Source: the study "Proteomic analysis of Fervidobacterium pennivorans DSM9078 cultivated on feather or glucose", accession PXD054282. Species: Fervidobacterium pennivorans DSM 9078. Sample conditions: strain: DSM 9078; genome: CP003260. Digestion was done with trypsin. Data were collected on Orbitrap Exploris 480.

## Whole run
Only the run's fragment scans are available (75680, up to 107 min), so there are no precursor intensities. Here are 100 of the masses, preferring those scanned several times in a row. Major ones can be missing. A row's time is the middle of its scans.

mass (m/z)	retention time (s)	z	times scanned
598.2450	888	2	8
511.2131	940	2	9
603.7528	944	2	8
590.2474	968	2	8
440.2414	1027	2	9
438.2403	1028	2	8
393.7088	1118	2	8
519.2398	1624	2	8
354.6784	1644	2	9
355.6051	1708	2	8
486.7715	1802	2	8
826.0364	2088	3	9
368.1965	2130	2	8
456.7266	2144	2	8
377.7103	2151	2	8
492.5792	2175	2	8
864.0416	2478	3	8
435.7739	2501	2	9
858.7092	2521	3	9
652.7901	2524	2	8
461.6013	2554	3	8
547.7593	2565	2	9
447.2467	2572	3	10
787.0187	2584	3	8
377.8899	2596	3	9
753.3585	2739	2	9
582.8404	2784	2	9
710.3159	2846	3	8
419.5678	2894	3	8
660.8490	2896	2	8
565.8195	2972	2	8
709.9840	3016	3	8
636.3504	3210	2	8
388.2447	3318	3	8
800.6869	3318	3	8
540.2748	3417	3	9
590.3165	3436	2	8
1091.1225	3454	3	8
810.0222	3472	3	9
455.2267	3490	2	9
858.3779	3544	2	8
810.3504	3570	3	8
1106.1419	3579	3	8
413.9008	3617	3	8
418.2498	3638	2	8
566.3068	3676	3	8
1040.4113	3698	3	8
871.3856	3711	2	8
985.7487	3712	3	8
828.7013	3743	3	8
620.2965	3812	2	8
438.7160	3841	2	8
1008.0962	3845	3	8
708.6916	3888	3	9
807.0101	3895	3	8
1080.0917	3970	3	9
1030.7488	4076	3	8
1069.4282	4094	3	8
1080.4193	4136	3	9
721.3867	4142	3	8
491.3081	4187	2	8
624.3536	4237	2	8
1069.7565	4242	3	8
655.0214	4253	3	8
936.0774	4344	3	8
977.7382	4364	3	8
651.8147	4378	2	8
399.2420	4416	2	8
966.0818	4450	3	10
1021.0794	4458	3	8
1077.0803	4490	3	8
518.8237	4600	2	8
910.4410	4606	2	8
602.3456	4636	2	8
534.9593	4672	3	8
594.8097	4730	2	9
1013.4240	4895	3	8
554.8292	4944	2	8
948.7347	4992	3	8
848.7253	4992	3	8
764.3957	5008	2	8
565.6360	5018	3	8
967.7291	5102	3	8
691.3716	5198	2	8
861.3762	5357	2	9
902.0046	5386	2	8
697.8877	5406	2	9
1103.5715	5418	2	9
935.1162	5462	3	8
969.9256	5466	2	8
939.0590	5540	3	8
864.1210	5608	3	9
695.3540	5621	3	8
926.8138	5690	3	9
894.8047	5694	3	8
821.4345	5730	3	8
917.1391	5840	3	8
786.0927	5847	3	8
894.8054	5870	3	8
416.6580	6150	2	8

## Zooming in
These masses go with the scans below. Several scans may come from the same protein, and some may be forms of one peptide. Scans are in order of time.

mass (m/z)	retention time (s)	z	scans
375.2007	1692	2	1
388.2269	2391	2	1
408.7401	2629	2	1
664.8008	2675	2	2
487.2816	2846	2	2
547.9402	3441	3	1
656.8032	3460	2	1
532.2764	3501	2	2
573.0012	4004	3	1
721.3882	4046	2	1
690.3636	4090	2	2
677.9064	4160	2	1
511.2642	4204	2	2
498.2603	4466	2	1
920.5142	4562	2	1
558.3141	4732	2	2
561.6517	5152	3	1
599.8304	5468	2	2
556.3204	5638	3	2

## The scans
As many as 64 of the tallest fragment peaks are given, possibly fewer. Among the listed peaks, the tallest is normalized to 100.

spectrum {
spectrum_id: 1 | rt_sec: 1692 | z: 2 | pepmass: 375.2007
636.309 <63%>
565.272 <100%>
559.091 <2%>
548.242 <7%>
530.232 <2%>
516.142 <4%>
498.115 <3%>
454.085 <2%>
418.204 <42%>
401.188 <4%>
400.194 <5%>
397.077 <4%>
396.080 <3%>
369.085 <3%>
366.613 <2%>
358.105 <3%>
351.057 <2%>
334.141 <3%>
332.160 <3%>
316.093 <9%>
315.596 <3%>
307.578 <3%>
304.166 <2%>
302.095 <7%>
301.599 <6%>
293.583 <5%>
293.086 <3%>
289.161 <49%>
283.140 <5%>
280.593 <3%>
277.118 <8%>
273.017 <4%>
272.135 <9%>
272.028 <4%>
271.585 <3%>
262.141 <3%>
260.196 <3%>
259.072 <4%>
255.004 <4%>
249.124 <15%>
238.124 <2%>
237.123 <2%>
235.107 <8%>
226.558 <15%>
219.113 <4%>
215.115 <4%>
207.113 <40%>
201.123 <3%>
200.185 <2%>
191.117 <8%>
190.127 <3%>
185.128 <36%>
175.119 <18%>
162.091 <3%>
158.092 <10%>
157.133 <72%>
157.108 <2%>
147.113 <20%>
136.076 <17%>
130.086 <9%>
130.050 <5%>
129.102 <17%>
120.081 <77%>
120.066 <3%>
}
First choice: LAFEGGR
Match probability: 99%
Identified fragments: 175.119 is y1 | 289.161 is y3 | 418.204 is y4 | 565.272 is y5 | 283.140 is y5++ | 636.309 is y6 | 185.128 is b2 | 157.108 is y1-H2O | 158.092 is y1-NH3 | 215.115 is y2-NH3 | 272.135 is y3-NH3 | 400.194 is y4-H2O | 548.242 is y5-NH3 | 157.133 is a2 | 191.117 is internal-AF-CO | 219.113 is internal-AF | 249.124 is internal-FE-CO | 277.118 is internal-FE | 334.141 is internal-FEG | 120.081 is immonium F

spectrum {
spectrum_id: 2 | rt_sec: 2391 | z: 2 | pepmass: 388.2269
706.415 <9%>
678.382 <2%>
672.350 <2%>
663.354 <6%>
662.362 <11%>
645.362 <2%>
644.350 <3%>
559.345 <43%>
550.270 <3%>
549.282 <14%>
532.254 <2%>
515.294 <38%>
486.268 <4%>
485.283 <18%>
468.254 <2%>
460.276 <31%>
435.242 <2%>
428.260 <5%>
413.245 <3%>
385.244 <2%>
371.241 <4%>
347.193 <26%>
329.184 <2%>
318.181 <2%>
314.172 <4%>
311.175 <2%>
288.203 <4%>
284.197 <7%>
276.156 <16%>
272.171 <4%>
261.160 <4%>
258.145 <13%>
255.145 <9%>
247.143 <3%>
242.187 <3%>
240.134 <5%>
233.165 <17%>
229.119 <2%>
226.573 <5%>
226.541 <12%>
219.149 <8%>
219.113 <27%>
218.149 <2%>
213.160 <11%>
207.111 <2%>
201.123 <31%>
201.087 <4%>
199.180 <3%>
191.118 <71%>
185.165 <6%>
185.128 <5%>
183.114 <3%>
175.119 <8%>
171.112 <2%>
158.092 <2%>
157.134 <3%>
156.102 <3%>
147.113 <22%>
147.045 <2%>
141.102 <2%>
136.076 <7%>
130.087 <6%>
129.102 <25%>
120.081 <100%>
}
First choice: LFSGVPR
Match probability: 99%
Identified fragments: 175.119 is y1 | 272.171 is y2 | 371.241 is y3 | 428.260 is y4 | 515.294 is y5 | 662.362 is y6 | 261.160 is b2 | 158.092 is y1-NH3 | 255.145 is y2-NH3 | 644.350 is y6-H2O | 486.268 is b5-H2O | 233.165 is a2 | 120.081 is immonium F

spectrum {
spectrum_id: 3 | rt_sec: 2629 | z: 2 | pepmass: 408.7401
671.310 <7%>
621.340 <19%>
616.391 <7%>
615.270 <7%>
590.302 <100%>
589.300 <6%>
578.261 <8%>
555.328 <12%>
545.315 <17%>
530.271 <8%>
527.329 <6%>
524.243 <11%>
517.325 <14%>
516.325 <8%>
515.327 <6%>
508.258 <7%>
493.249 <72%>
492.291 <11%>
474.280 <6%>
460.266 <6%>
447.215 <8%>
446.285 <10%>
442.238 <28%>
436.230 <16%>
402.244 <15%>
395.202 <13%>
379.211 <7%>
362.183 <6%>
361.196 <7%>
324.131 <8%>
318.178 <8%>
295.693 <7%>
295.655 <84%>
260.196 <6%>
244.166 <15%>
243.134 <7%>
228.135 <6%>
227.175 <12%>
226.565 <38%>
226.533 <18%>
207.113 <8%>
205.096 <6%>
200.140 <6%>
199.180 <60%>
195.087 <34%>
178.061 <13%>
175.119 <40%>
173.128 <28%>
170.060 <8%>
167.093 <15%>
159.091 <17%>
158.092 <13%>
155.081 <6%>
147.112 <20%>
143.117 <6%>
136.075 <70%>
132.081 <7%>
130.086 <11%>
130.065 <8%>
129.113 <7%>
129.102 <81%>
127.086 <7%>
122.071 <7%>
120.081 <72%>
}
First choice: IIPGGFGR
Match probability: 98%
Identified fragments: 175.119 is y1 | 379.211 is y3 | 436.230 is y4 | 493.249 is y5 | 590.302 is y6 | 295.655 is y6++ | 227.175 is b2 | 158.092 is y1-NH3 | 361.196 is y3-H2O | 362.183 is y3-NH3 | 199.180 is a2 | 120.081 is immonium F | 129.113 is immonium R

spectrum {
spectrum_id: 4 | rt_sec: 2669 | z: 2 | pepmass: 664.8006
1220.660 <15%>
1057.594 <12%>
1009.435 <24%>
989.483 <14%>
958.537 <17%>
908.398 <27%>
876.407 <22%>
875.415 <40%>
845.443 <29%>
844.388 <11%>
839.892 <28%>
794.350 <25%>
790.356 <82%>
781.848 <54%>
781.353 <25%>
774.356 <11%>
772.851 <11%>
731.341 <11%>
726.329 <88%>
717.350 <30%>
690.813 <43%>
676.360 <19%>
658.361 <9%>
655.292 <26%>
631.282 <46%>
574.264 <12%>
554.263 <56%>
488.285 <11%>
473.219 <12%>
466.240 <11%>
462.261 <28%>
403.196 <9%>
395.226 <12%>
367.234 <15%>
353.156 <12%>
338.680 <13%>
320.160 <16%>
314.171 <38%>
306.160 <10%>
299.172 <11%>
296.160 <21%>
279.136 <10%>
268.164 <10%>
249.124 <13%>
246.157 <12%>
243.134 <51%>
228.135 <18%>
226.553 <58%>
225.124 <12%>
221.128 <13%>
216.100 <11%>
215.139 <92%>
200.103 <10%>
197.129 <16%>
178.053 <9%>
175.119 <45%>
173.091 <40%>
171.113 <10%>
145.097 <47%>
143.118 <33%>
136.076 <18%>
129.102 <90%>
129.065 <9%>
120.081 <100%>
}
First choice: TAFTNYGTGHIM(ox)
Match probability: 95%
Identified fragments: 279.136 is y2 | 473.219 is y4 | 574.264 is y5 | 631.282 is y6 | 794.350 is y7 | 908.398 is y8 | 1009.435 is y9 | 173.091 is b2 | 320.160 is b3 | 215.139 is y2-CH4SO | 844.388 is y8-CH4SO | 403.196 is b4-H2O | 145.097 is a2 | 353.156 is internal-GTGH | 120.081 is immonium F | 136.076 is immonium Y

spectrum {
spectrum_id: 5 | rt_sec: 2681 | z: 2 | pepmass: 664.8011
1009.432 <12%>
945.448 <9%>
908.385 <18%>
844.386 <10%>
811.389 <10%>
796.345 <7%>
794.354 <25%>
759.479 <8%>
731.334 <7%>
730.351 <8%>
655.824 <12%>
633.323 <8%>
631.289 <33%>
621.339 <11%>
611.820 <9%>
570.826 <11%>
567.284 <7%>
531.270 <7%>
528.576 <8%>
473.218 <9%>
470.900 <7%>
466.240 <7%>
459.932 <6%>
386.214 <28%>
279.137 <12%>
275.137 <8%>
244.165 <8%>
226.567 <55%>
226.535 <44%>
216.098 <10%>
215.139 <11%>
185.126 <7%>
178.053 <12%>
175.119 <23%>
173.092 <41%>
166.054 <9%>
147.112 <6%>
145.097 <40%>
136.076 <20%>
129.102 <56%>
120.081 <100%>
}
The same precursor as scan 4 and at about the same time. Recurring here: that scan's b2, y2, y4, y6, y7, y8 and y9.
First choice: TAFTNYGTGHIM(ox)
Match probability: 99%
Identified fragments: 166.054 is y1 | 279.137 is y2 | 473.218 is y4 | 631.289 is y6 | 794.354 is y7 | 908.385 is y8 | 1009.432 is y9 | 173.092 is b2 | 215.139 is y2-CH4SO | 730.351 is y7-CH4SO | 945.448 is y9-CH4SO | 145.097 is a2 | 216.098 is internal-TN | 120.081 is immonium F | 136.076 is immonium Y

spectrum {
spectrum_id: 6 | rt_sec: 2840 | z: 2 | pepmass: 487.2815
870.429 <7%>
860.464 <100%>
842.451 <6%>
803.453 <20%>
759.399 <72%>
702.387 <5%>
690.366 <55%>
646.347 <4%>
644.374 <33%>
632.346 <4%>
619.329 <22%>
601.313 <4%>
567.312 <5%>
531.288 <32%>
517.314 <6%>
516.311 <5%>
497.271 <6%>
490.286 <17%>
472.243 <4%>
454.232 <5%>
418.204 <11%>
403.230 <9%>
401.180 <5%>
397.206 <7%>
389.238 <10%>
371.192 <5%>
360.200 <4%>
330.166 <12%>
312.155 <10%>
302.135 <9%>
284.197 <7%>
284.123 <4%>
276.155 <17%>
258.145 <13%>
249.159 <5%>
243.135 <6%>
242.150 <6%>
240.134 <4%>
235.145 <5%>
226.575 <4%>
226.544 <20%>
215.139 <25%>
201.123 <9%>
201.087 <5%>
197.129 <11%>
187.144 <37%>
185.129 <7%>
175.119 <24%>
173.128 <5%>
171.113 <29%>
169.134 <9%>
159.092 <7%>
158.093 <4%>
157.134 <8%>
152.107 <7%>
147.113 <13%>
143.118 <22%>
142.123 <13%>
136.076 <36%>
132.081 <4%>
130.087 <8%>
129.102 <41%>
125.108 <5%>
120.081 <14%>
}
First choice: LGLAETIEK
Match probability: 99%
Identified fragments: 147.113 is y1 | 276.155 is y2 | 389.238 is y3 | 490.286 is y4 | 619.329 is y5 | 690.366 is y6 | 803.453 is y7 | 860.464 is y8 | 171.113 is b2 | 284.197 is b3 | 129.102 is y1-H2O | 130.087 is y1-NH3 | 258.145 is y2-H2O | 601.313 is y5-H2O | 567.312 is b6-H2O | 143.118 is a2 | 242.150 is internal-GLA | 284.123 is internal-AET-H2O | 302.135 is internal-AET | 371.192 is internal-GLAE
Probably mixed in: LTDILNER (2+), giving 175.119 is y1 | 215.139 is b2 | 330.166 is b3 | 418.204 is y3 | 531.288 is y4 | 644.374 is y5 | 759.399 is y6

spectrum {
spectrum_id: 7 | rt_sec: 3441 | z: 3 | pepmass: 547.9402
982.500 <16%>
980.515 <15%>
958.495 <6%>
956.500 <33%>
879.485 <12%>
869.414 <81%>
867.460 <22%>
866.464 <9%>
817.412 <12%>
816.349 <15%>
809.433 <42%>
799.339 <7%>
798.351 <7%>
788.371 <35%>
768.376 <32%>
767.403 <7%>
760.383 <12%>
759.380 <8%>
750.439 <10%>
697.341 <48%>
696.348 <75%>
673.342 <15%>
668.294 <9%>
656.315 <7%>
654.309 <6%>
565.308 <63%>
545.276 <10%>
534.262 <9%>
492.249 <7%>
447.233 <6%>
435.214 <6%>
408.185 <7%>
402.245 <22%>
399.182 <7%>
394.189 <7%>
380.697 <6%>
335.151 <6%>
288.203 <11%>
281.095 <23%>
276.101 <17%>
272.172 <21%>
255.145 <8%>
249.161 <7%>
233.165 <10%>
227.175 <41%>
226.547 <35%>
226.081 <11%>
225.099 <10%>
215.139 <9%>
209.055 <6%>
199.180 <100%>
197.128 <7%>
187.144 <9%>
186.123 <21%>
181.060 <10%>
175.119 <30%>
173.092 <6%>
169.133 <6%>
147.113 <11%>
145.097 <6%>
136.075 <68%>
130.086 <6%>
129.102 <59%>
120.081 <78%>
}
First choice: QNEEGKFLMYNIR
Match probability: 99%
Identified fragments: 175.119 is y1 | 288.203 is y2 | 402.245 is y3 | 565.308 is y4 | 696.348 is y5 | 809.433 is y6 | 956.500 is y7 | 225.099 is b2-H2O | 226.081 is b2-NH3 | 668.294 is b6-H2O | 816.349 is b7-NH3 | 408.185 is b7-H2O++ | 120.081 is immonium F | 136.075 is immonium Y

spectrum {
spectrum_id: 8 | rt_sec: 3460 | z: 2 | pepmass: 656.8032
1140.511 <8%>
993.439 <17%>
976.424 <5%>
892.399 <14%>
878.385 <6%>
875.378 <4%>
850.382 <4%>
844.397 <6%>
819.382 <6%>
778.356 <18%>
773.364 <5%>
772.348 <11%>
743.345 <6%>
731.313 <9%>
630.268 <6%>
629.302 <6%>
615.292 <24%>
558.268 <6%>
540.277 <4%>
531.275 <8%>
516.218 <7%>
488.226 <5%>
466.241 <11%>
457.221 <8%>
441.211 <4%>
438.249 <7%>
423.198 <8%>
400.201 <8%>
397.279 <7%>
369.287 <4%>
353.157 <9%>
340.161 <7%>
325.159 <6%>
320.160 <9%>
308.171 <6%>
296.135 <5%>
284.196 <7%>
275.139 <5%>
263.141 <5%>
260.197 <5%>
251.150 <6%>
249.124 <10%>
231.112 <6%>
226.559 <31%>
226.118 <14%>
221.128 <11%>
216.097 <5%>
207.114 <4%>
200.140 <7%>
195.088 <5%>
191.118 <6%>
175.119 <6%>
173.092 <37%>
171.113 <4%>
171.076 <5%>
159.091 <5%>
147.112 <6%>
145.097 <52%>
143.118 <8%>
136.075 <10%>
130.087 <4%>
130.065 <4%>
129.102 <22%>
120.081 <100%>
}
Compared with scan 4, this peptide measures about 15.99 Da lighter. The peaks in common include scan 4's b2 and b3. Shifted by that mass: that scan's y2 to 263.141, y4 to 457.221, y5 to 558.268, y6 to 615.292, y7 to 778.356.
First choice: TAFTNYGTGHIM
Match probability: 99%
Identified fragments: 263.141 is y2 | 400.201 is y3 | 457.221 is y4 | 558.268 is y5 | 615.292 is y6 | 778.356 is y7 | 892.399 is y8 | 993.439 is y9 | 1140.511 is y10 | 173.092 is b2 | 320.160 is b3 | 875.378 is y8-NH3 | 976.424 is y9-NH3 | 488.226 is y9-H2O++ | 145.097 is a2 | 195.088 is internal-GH | 216.097 is internal-TN | 221.128 is internal-FT-CO | 231.112 is internal-FT-H2O | 249.124 is internal-FT | 251.150 is internal-HI | 296.135 is internal-TGH | 308.171 is internal-GHI | 353.157 is internal-GTGH | 120.081 is immonium F | 136.075 is immonium Y

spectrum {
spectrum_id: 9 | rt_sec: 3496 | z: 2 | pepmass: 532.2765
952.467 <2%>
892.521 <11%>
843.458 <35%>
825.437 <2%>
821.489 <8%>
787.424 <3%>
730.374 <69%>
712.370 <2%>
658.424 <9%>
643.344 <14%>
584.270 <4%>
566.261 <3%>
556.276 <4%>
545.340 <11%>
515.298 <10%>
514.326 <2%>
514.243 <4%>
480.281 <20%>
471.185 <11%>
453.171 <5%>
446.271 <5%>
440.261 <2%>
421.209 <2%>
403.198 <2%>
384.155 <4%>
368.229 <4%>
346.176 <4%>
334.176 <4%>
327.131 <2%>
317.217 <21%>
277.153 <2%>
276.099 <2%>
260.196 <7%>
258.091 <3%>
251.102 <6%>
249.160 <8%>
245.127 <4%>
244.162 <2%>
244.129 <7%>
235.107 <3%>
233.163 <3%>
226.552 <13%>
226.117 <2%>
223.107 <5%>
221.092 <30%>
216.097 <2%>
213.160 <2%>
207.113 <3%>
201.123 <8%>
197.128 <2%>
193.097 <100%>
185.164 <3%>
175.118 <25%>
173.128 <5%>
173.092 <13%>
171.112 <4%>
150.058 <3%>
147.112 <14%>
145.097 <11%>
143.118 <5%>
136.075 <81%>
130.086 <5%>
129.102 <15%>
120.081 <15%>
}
First choice: GYISYYGLK
Match probability: 99%
Identified fragments: 147.112 is y1 | 260.196 is y2 | 317.217 is y3 | 480.281 is y4 | 643.344 is y5 | 730.374 is y6 | 843.458 is y7 | 221.092 is b2 | 334.176 is b3 | 421.209 is b4 | 584.270 is b5 | 129.102 is y1-H2O | 130.086 is y1-NH3 | 712.370 is y6-H2O | 403.198 is b4-H2O | 566.261 is b5-H2O | 193.097 is a2 | 556.276 is a5 | 143.118 is internal-GL-CO | 171.112 is internal-GL | 173.128 is internal-IS-CO | 201.123 is internal-IS | 223.107 is internal-SY-CO | 249.160 is internal-YI-CO | 251.102 is internal-SY | 277.153 is internal-YI | 327.131 is internal-YY | 384.155 is internal-YYG | 471.185 is internal-SYYG | 136.075 is immonium Y

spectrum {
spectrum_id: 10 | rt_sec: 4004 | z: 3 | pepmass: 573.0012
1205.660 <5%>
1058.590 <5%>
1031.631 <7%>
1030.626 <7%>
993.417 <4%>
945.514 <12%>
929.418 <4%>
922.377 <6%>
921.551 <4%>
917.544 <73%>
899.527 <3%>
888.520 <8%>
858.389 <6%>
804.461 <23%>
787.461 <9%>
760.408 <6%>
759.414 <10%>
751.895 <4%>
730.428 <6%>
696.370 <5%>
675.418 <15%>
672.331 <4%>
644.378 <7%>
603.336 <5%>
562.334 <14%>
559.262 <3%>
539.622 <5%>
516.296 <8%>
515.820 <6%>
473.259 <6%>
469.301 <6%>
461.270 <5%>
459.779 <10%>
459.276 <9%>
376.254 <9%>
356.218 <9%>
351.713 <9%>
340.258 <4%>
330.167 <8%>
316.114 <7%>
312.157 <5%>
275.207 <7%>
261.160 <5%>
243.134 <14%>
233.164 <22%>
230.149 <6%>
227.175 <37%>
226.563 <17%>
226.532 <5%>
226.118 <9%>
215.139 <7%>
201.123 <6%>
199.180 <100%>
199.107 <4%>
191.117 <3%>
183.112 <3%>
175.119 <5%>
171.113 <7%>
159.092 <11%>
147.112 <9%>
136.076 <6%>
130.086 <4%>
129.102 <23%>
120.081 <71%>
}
First choice: PEKYIVVTGGVLSGIGK
Match probability: 90%
Identified fragments: 147.112 is y1 | 461.270 is y5 | 787.461 is y9 | 888.520 is y10 | 730.428 is b6 | 129.102 is y1-H2O | 130.086 is y1-NH3 | 199.107 is a2 | 136.076 is immonium Y

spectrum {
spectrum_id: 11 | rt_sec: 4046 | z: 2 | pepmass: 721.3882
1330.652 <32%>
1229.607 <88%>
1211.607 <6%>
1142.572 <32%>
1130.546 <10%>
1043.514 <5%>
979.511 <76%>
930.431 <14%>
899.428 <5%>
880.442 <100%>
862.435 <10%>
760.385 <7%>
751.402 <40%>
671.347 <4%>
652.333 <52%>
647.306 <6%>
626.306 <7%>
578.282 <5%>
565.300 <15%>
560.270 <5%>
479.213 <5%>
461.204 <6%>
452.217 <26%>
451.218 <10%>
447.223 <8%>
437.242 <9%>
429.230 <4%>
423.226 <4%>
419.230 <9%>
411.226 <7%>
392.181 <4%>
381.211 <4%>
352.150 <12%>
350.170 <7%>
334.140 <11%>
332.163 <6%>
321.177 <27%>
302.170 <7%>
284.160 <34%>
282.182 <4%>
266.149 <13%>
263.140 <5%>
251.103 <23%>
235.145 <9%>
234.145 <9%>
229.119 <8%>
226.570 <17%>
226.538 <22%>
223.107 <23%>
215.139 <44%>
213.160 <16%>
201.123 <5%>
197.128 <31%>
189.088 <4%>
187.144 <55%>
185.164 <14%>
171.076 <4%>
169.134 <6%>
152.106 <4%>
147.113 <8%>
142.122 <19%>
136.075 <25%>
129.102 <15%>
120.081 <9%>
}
First choice: VIVSIGSDYYVAR
Match probability: 90%
Identified fragments: 671.347 is y5 | 930.431 is y8 | 1043.514 is y9 | 1130.546 is y10 | 1229.607 is y11 | 213.160 is b2 | 1211.607 is y11-H2O | 185.164 is a2 | 136.075 is immonium Y
Probably mixed in: ITSYVEVSLMSSK (2+), giving 147.113 is y1 | 215.139 is b2 | 234.145 is y2 | 302.170 is b3 | 321.177 is y3 | 452.217 is y4 | 565.300 is y5 | 652.333 is y6 | 751.402 is y7 | 880.442 is y8 | 979.511 is y9 | 1142.572 is y10 | 1330.652 is y12

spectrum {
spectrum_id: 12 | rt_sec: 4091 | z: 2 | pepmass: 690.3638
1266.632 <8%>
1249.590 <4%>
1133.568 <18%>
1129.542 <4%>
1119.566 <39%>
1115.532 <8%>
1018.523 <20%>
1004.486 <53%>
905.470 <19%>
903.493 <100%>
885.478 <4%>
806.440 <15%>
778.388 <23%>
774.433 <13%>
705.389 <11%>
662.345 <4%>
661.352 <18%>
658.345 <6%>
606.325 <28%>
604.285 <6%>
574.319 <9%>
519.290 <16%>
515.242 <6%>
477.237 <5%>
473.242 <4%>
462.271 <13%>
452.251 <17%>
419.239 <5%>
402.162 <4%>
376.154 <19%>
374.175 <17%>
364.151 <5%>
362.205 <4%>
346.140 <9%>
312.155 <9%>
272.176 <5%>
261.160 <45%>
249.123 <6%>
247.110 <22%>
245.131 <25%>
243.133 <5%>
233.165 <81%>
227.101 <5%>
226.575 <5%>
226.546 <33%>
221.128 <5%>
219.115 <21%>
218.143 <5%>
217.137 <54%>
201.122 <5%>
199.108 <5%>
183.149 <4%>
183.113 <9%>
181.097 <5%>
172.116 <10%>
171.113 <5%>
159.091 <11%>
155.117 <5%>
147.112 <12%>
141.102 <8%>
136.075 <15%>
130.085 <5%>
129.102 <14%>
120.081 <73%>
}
First choice: IFTDPTVSGPFAK
Match probability: 99%
Identified fragments: 147.112 is y1 | 462.271 is y4 | 519.290 is y5 | 606.325 is y6 | 705.389 is y7 | 806.440 is y8 | 903.493 is y9 | 452.251 is y9++ | 1018.523 is y10 | 1119.566 is y11 | 1266.632 is y12 | 261.160 is b2 | 362.205 is b3 | 477.237 is b4 | 129.102 is y1-H2O | 130.085 is y1-NH3 | 201.122 is y2-NH3 | 885.478 is y9-H2O | 1249.590 is y12-NH3 | 233.165 is a2 | 171.113 is internal-PT-CO | 181.097 is internal-PT-H2O | 199.108 is internal-PT | 221.128 is internal-FT-CO | 249.123 is internal-FT | 346.140 is internal-FTD-H2O | 364.151 is internal-FTD | 120.081 is immonium F

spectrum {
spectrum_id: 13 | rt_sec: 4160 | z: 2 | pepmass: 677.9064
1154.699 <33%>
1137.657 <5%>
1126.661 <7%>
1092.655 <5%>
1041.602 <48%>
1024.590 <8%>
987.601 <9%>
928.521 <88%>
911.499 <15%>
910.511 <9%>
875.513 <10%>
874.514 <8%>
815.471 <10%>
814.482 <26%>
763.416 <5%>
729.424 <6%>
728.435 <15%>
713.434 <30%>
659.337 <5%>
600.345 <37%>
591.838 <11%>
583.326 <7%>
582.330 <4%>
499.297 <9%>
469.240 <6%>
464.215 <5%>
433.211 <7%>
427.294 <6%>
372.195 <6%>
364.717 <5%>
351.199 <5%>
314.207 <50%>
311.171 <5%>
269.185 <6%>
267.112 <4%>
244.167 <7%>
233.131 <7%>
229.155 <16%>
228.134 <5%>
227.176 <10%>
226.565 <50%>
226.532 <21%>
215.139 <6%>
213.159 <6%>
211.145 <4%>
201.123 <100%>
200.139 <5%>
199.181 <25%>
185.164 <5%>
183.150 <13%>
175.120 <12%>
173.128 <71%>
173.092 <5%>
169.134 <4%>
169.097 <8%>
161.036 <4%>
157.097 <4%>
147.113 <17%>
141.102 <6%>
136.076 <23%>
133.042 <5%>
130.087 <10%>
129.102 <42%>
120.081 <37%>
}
First choice: TVLINTITNRPL
Match probability: 99%
Identified fragments: 229.155 is y2 | 499.297 is y4 | 600.345 is y5 | 713.434 is y6 | 814.482 is y7 | 928.521 is y8 | 1041.602 is y9 | 1154.699 is y10 | 201.123 is b2 | 314.207 is b3 | 427.294 is b4 | 1126.661 is b10 | 211.145 is y2-H2O | 582.330 is y5-H2O | 583.326 is y5-NH3 | 910.511 is y8-H2O | 911.499 is y8-NH3 | 1024.590 is y9-NH3 | 1137.657 is y10-NH3 | 173.128 is a2 | 185.164 is internal-VL-CO | 199.181 is internal-LI-CO | 200.139 is internal-IN-CO | 213.159 is internal-VL | 215.139 is internal-TI | 227.176 is internal-LI | 228.134 is internal-IN

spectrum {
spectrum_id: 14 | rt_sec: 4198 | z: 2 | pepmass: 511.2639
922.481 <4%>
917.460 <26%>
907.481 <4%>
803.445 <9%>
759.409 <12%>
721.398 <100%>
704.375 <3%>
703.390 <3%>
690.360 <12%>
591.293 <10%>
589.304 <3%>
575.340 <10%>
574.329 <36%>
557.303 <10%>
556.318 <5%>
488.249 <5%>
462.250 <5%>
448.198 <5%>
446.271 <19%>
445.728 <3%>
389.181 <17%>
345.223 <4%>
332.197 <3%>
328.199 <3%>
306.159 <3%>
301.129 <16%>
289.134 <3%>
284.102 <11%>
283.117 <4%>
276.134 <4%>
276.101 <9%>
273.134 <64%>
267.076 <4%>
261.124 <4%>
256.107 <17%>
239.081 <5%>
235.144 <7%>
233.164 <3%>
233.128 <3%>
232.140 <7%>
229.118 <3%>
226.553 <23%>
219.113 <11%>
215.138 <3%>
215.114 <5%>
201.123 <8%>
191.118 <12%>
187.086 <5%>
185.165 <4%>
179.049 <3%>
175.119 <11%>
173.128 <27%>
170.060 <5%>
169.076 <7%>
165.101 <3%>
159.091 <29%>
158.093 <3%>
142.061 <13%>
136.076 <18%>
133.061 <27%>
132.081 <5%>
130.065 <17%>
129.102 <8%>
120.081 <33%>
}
First choice: NWFQTLGR
Match probability: 99%
Identified fragments: 175.119 is y1 | 232.140 is y2 | 345.223 is y3 | 446.271 is y4 | 574.329 is y5 | 721.398 is y6 | 907.481 is y7 | 301.129 is b2 | 448.198 is b3 | 158.093 is y1-NH3 | 215.114 is y2-NH3 | 328.199 is y3-NH3 | 556.318 is y5-H2O | 557.303 is y5-NH3 | 703.390 is y6-H2O | 704.375 is y6-NH3 | 445.728 is y7-NH3++ | 283.117 is b2-H2O | 284.102 is b2-NH3 | 273.134 is a2 | 215.138 is internal-TL | 276.134 is internal-FQ | 120.081 is immonium F | 159.091 is immonium W

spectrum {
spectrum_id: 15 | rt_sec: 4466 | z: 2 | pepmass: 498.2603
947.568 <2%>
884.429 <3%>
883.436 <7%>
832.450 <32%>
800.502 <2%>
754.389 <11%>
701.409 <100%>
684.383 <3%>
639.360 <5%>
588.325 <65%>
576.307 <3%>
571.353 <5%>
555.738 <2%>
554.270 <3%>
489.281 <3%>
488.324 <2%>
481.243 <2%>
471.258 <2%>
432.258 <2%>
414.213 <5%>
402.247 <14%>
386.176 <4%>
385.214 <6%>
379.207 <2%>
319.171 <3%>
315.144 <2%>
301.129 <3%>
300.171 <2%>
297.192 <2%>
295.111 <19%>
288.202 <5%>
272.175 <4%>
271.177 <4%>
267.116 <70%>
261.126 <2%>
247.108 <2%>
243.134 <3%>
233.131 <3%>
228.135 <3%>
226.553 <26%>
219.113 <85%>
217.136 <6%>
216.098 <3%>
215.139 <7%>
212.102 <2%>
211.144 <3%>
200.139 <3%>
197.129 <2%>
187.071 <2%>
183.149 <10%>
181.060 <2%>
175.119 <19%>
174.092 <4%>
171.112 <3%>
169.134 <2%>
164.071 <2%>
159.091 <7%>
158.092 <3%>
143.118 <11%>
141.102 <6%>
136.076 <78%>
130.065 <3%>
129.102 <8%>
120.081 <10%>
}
First choice: YMIWNLR
Match probability: 99%
Identified fragments: 175.119 is y1 | 288.202 is y2 | 402.247 is y3 | 588.325 is y4 | 701.409 is y5 | 832.450 is y6 | 295.111 is b2 | 158.092 is y1-NH3 | 271.177 is y2-NH3 | 684.383 is y5-NH3 | 267.116 is a2 | 200.139 is internal-NL-CO | 228.135 is internal-NL | 272.175 is internal-IW-CO | 300.171 is internal-IW | 301.129 is internal-WN | 414.213 is internal-IWN | 136.076 is immonium Y | 159.091 is immonium W

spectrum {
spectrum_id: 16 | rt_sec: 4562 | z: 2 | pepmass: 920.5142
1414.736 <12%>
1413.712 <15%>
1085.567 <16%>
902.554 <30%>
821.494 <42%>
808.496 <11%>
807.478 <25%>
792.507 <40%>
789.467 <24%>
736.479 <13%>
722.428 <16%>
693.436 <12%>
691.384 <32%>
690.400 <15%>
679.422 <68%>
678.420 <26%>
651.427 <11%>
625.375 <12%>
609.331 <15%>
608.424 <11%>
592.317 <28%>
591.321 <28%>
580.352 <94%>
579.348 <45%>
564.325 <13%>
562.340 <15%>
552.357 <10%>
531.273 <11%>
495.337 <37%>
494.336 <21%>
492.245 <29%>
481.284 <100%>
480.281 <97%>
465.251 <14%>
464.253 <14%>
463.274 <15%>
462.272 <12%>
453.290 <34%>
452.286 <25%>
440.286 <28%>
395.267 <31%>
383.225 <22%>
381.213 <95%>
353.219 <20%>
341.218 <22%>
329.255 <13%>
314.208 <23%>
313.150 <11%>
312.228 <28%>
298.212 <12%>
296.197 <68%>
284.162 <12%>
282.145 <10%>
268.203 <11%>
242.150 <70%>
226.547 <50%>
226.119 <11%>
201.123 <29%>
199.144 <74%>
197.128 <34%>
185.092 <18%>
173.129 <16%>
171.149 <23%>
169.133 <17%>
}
First choice: no reliable match

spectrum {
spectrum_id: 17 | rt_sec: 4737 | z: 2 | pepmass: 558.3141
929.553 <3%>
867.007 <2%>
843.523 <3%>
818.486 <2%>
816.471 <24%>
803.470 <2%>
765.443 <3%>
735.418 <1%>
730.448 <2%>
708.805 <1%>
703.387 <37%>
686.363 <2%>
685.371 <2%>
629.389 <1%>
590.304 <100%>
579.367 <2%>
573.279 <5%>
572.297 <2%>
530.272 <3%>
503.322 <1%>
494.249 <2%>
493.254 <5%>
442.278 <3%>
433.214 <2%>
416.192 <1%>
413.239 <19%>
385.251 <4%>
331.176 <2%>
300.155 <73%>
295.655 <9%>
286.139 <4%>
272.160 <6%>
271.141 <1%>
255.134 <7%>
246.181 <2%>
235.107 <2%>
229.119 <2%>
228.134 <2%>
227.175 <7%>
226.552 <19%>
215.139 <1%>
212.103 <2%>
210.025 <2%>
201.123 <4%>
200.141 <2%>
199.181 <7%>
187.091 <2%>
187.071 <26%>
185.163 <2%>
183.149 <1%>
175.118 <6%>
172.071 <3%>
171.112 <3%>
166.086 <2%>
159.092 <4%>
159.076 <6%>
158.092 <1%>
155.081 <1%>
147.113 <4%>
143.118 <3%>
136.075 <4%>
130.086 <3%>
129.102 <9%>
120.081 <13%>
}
Against scan 3, this peptide measures about 299.15 Da heavier. Shared peaks include that scan's y1, y5, y6 and y6++.
First choice: DALIIPGGFGR
Match probability: 99%
Identified fragments: 175.118 is y1 | 493.254 is y5 | 590.304 is y6 | 295.655 is y6++ | 703.387 is y7 | 816.471 is y8 | 929.553 is y9 | 187.071 is b2 | 300.155 is b3 | 413.239 is b4 | 158.092 is y1-NH3 | 573.279 is y6-NH3 | 686.363 is y7-NH3 | 159.076 is a2 | 272.160 is a3 | 155.081 is internal-PG | 199.181 is internal-LI-CO | 212.103 is internal-PGG | 227.175 is internal-LI | 416.192 is internal-PGGFG | 120.081 is immonium F

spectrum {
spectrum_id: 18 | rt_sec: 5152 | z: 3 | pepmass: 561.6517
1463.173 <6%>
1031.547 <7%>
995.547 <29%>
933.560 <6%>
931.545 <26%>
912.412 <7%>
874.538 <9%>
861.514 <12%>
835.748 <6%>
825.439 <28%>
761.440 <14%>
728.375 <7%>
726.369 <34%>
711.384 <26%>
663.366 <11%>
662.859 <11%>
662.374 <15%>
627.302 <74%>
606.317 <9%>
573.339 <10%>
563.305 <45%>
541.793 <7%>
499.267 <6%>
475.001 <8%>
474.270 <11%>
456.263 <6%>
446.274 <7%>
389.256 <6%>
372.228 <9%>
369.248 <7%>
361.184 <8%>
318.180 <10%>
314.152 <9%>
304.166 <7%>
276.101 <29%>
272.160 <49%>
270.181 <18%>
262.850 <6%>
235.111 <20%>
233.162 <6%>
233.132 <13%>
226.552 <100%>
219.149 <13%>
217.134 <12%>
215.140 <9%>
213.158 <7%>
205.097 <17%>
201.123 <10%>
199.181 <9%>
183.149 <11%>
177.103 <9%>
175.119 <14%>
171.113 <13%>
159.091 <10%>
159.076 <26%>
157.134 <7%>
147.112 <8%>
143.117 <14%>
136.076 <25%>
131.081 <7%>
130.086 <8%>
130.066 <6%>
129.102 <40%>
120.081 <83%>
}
First choice: TGIIGFVGLVVPHM(ox)AR
Match probability: 90%
Identified fragments: 175.119 is y1 | 627.302 is y5 | 314.152 is y5++ | 726.369 is y6 | 825.439 is y7 | 995.547 is y9 | 159.076 is b2 | 272.160 is b3 | 563.305 is y5-CH4SO | 662.374 is y6-CH4SO | 761.440 is y7-CH4SO | 931.545 is y9-CH4SO | 131.081 is a2 | 270.181 is internal-VGL | 304.166 is internal-GFV | 318.180 is internal-IGF | 361.184 is internal-GFVG | 369.248 is internal-VGLV | 120.081 is immonium F

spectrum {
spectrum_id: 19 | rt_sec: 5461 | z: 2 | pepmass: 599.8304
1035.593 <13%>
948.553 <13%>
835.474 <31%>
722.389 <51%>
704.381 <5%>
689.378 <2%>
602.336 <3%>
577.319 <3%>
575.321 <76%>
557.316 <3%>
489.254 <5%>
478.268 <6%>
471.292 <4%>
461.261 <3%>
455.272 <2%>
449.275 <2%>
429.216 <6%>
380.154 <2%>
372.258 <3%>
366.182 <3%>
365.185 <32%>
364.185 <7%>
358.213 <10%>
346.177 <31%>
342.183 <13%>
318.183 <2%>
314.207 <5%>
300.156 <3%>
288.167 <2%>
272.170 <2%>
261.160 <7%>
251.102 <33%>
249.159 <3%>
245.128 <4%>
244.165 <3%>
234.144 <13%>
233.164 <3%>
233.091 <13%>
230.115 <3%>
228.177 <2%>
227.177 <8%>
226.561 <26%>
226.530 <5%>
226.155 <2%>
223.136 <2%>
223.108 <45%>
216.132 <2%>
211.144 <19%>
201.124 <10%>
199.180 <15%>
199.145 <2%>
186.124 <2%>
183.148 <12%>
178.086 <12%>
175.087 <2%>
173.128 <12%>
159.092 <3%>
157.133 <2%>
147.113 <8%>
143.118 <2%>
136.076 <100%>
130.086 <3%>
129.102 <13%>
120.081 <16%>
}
First choice: YSILFPIMSK
Match probability: 99%
Identified fragments: 147.113 is y1 | 234.144 is y2 | 365.185 is y3 | 478.268 is y4 | 575.321 is y5 | 288.167 is y5++ | 722.389 is y6 | 835.474 is y7 | 948.553 is y8 | 1035.593 is y9 | 251.102 is b2 | 364.185 is b3 | 129.102 is y1-H2O | 130.086 is y1-NH3 | 216.132 is y2-H2O | 557.316 is y5-H2O | 704.381 is y6-H2O | 233.091 is b2-H2O | 346.177 is b3-H2O | 223.108 is a2 | 173.128 is internal-SI-CO | 183.148 is internal-PI-CO | 199.180 is internal-IL-CO | 201.124 is internal-SI | 211.144 is internal-PI | 227.177 is internal-IL | 233.164 is internal-LF-CO | 245.128 is internal-FP | 261.160 is internal-LF | 314.207 is internal-SIL | 342.183 is internal-PIM | 358.213 is internal-LFP | 429.216 is internal-PIMS | 471.292 is internal-ILFP | 489.254 is internal-FPIM | 120.081 is immonium F | 136.076 is immonium Y

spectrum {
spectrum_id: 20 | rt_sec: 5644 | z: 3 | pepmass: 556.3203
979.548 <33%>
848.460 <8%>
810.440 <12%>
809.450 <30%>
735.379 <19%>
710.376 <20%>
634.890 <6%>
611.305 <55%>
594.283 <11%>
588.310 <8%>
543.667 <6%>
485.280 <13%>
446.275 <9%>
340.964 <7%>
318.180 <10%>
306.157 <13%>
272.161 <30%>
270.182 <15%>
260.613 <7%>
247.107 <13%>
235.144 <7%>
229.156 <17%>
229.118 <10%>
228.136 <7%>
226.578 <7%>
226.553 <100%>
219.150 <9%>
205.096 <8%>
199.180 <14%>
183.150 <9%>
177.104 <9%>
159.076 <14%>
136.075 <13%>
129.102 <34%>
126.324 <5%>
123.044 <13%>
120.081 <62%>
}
Relative to scan 18, the neutral mass is about 15.99 Da lighter. Shared peaks include that scan's b2 and b3. Moved by the same mass, divided by the ion's charge: scan 18's y5 to 611.305, y5++ to 306.157, y6 to 710.376, y7 to 809.450, y9 to 979.548.
First choice: TGIIGFVGLVVPHMAR
Match probability: 90%
Identified fragments: 611.305 is y5 | 306.157 is y5++ | 710.376 is y6 | 809.450 is y7 | 979.548 is y9 | 159.076 is b2 | 272.161 is b3 | 594.283 is y5-NH3 | 177.104 is internal-GF-CO | 205.096 is internal-GF | 270.182 is internal-VGL | 318.180 is internal-IGF | 120.081 is immonium F

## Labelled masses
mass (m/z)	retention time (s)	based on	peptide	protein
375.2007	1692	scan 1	LAFEGGR	Maltose/maltodextrin transport system permease protein (H9UC50)
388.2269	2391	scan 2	LFSGVPR	pyrG
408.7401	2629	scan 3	IIPGGFGR	pyrG
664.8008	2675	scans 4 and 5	TAFTNYGTGHIM(ox)	Maltose/maltodextrin transport system permease protein (H9UC50)
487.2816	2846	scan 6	LGLAETIEK	Maltose/maltodextrin transport system permease protein (H9UC50)
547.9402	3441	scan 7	QNEEGKFLMYNIR	Maltose/maltodextrin transport system permease protein (H9UC50)
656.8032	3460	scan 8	TAFTNYGTGHIM	Maltose/maltodextrin transport system permease protein (H9UC50)
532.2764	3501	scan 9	GYISYYGLK	Maltose/maltodextrin transport system permease protein (H9UC50)
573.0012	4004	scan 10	PEKYIVVTGGVLSGIGK	pyrG
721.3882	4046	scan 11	VIVSIGSDYYVAR	Maltose/maltodextrin transport system permease protein (H9UC50)
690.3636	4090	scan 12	IFTDPTVSGPFAK	Maltose/maltodextrin transport system permease protein (H9UC50)
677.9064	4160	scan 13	TVLINTITNRPL	Maltose/maltodextrin transport system permease protein (H9UC50)
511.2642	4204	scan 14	NWFQTLGR	ABC-type Fe3+-siderophore transport system, permease component (H9UBL9)
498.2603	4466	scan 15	YMIWNLR	ABC-type Fe3+-siderophore transport system, permease component (H9UBL9)
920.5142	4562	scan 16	unlabelled	-
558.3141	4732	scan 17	DALIIPGGFGR	pyrG
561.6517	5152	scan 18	TGIIGFVGLVVPHM(ox)AR	ABC-type Fe3+-siderophore transport system, permease component (H9UBL9)
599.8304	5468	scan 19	YSILFPIMSK	Maltose/maltodextrin transport system permease protein (H9UC50)
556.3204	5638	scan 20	TGIIGFVGLVVPHMAR	ABC-type Fe3+-siderophore transport system, permease component (H9UBL9)

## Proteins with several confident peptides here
- Scans 1, 4, 5, 6, 7, 8, 9, 11, 12, 13 and 19: 9 peptides of Maltose/maltodextrin transport system permease protein (Ferpe_0983, H9UC50). These scans cover residues 81-92, 136-148, 214-223, 238-250, 255-263, 270-281, 302-310, 315-327 and 525-531 of its 568 residues.
- Scans 2, 3, 10 and 17: 4 peptides of CTP synthase (pyrG, H9UB52). These scans cover residues 2-18, 224-230 and 336-346 of its 525 residues.
- Scans 14, 15, 18 and 20: 3 peptides of ABC-type Fe3+-siderophore transport system, permease component (Ferpe_0796, H9UBL9). These scans cover residues 6-13, 52-58 and 254-269 of its 333 residues.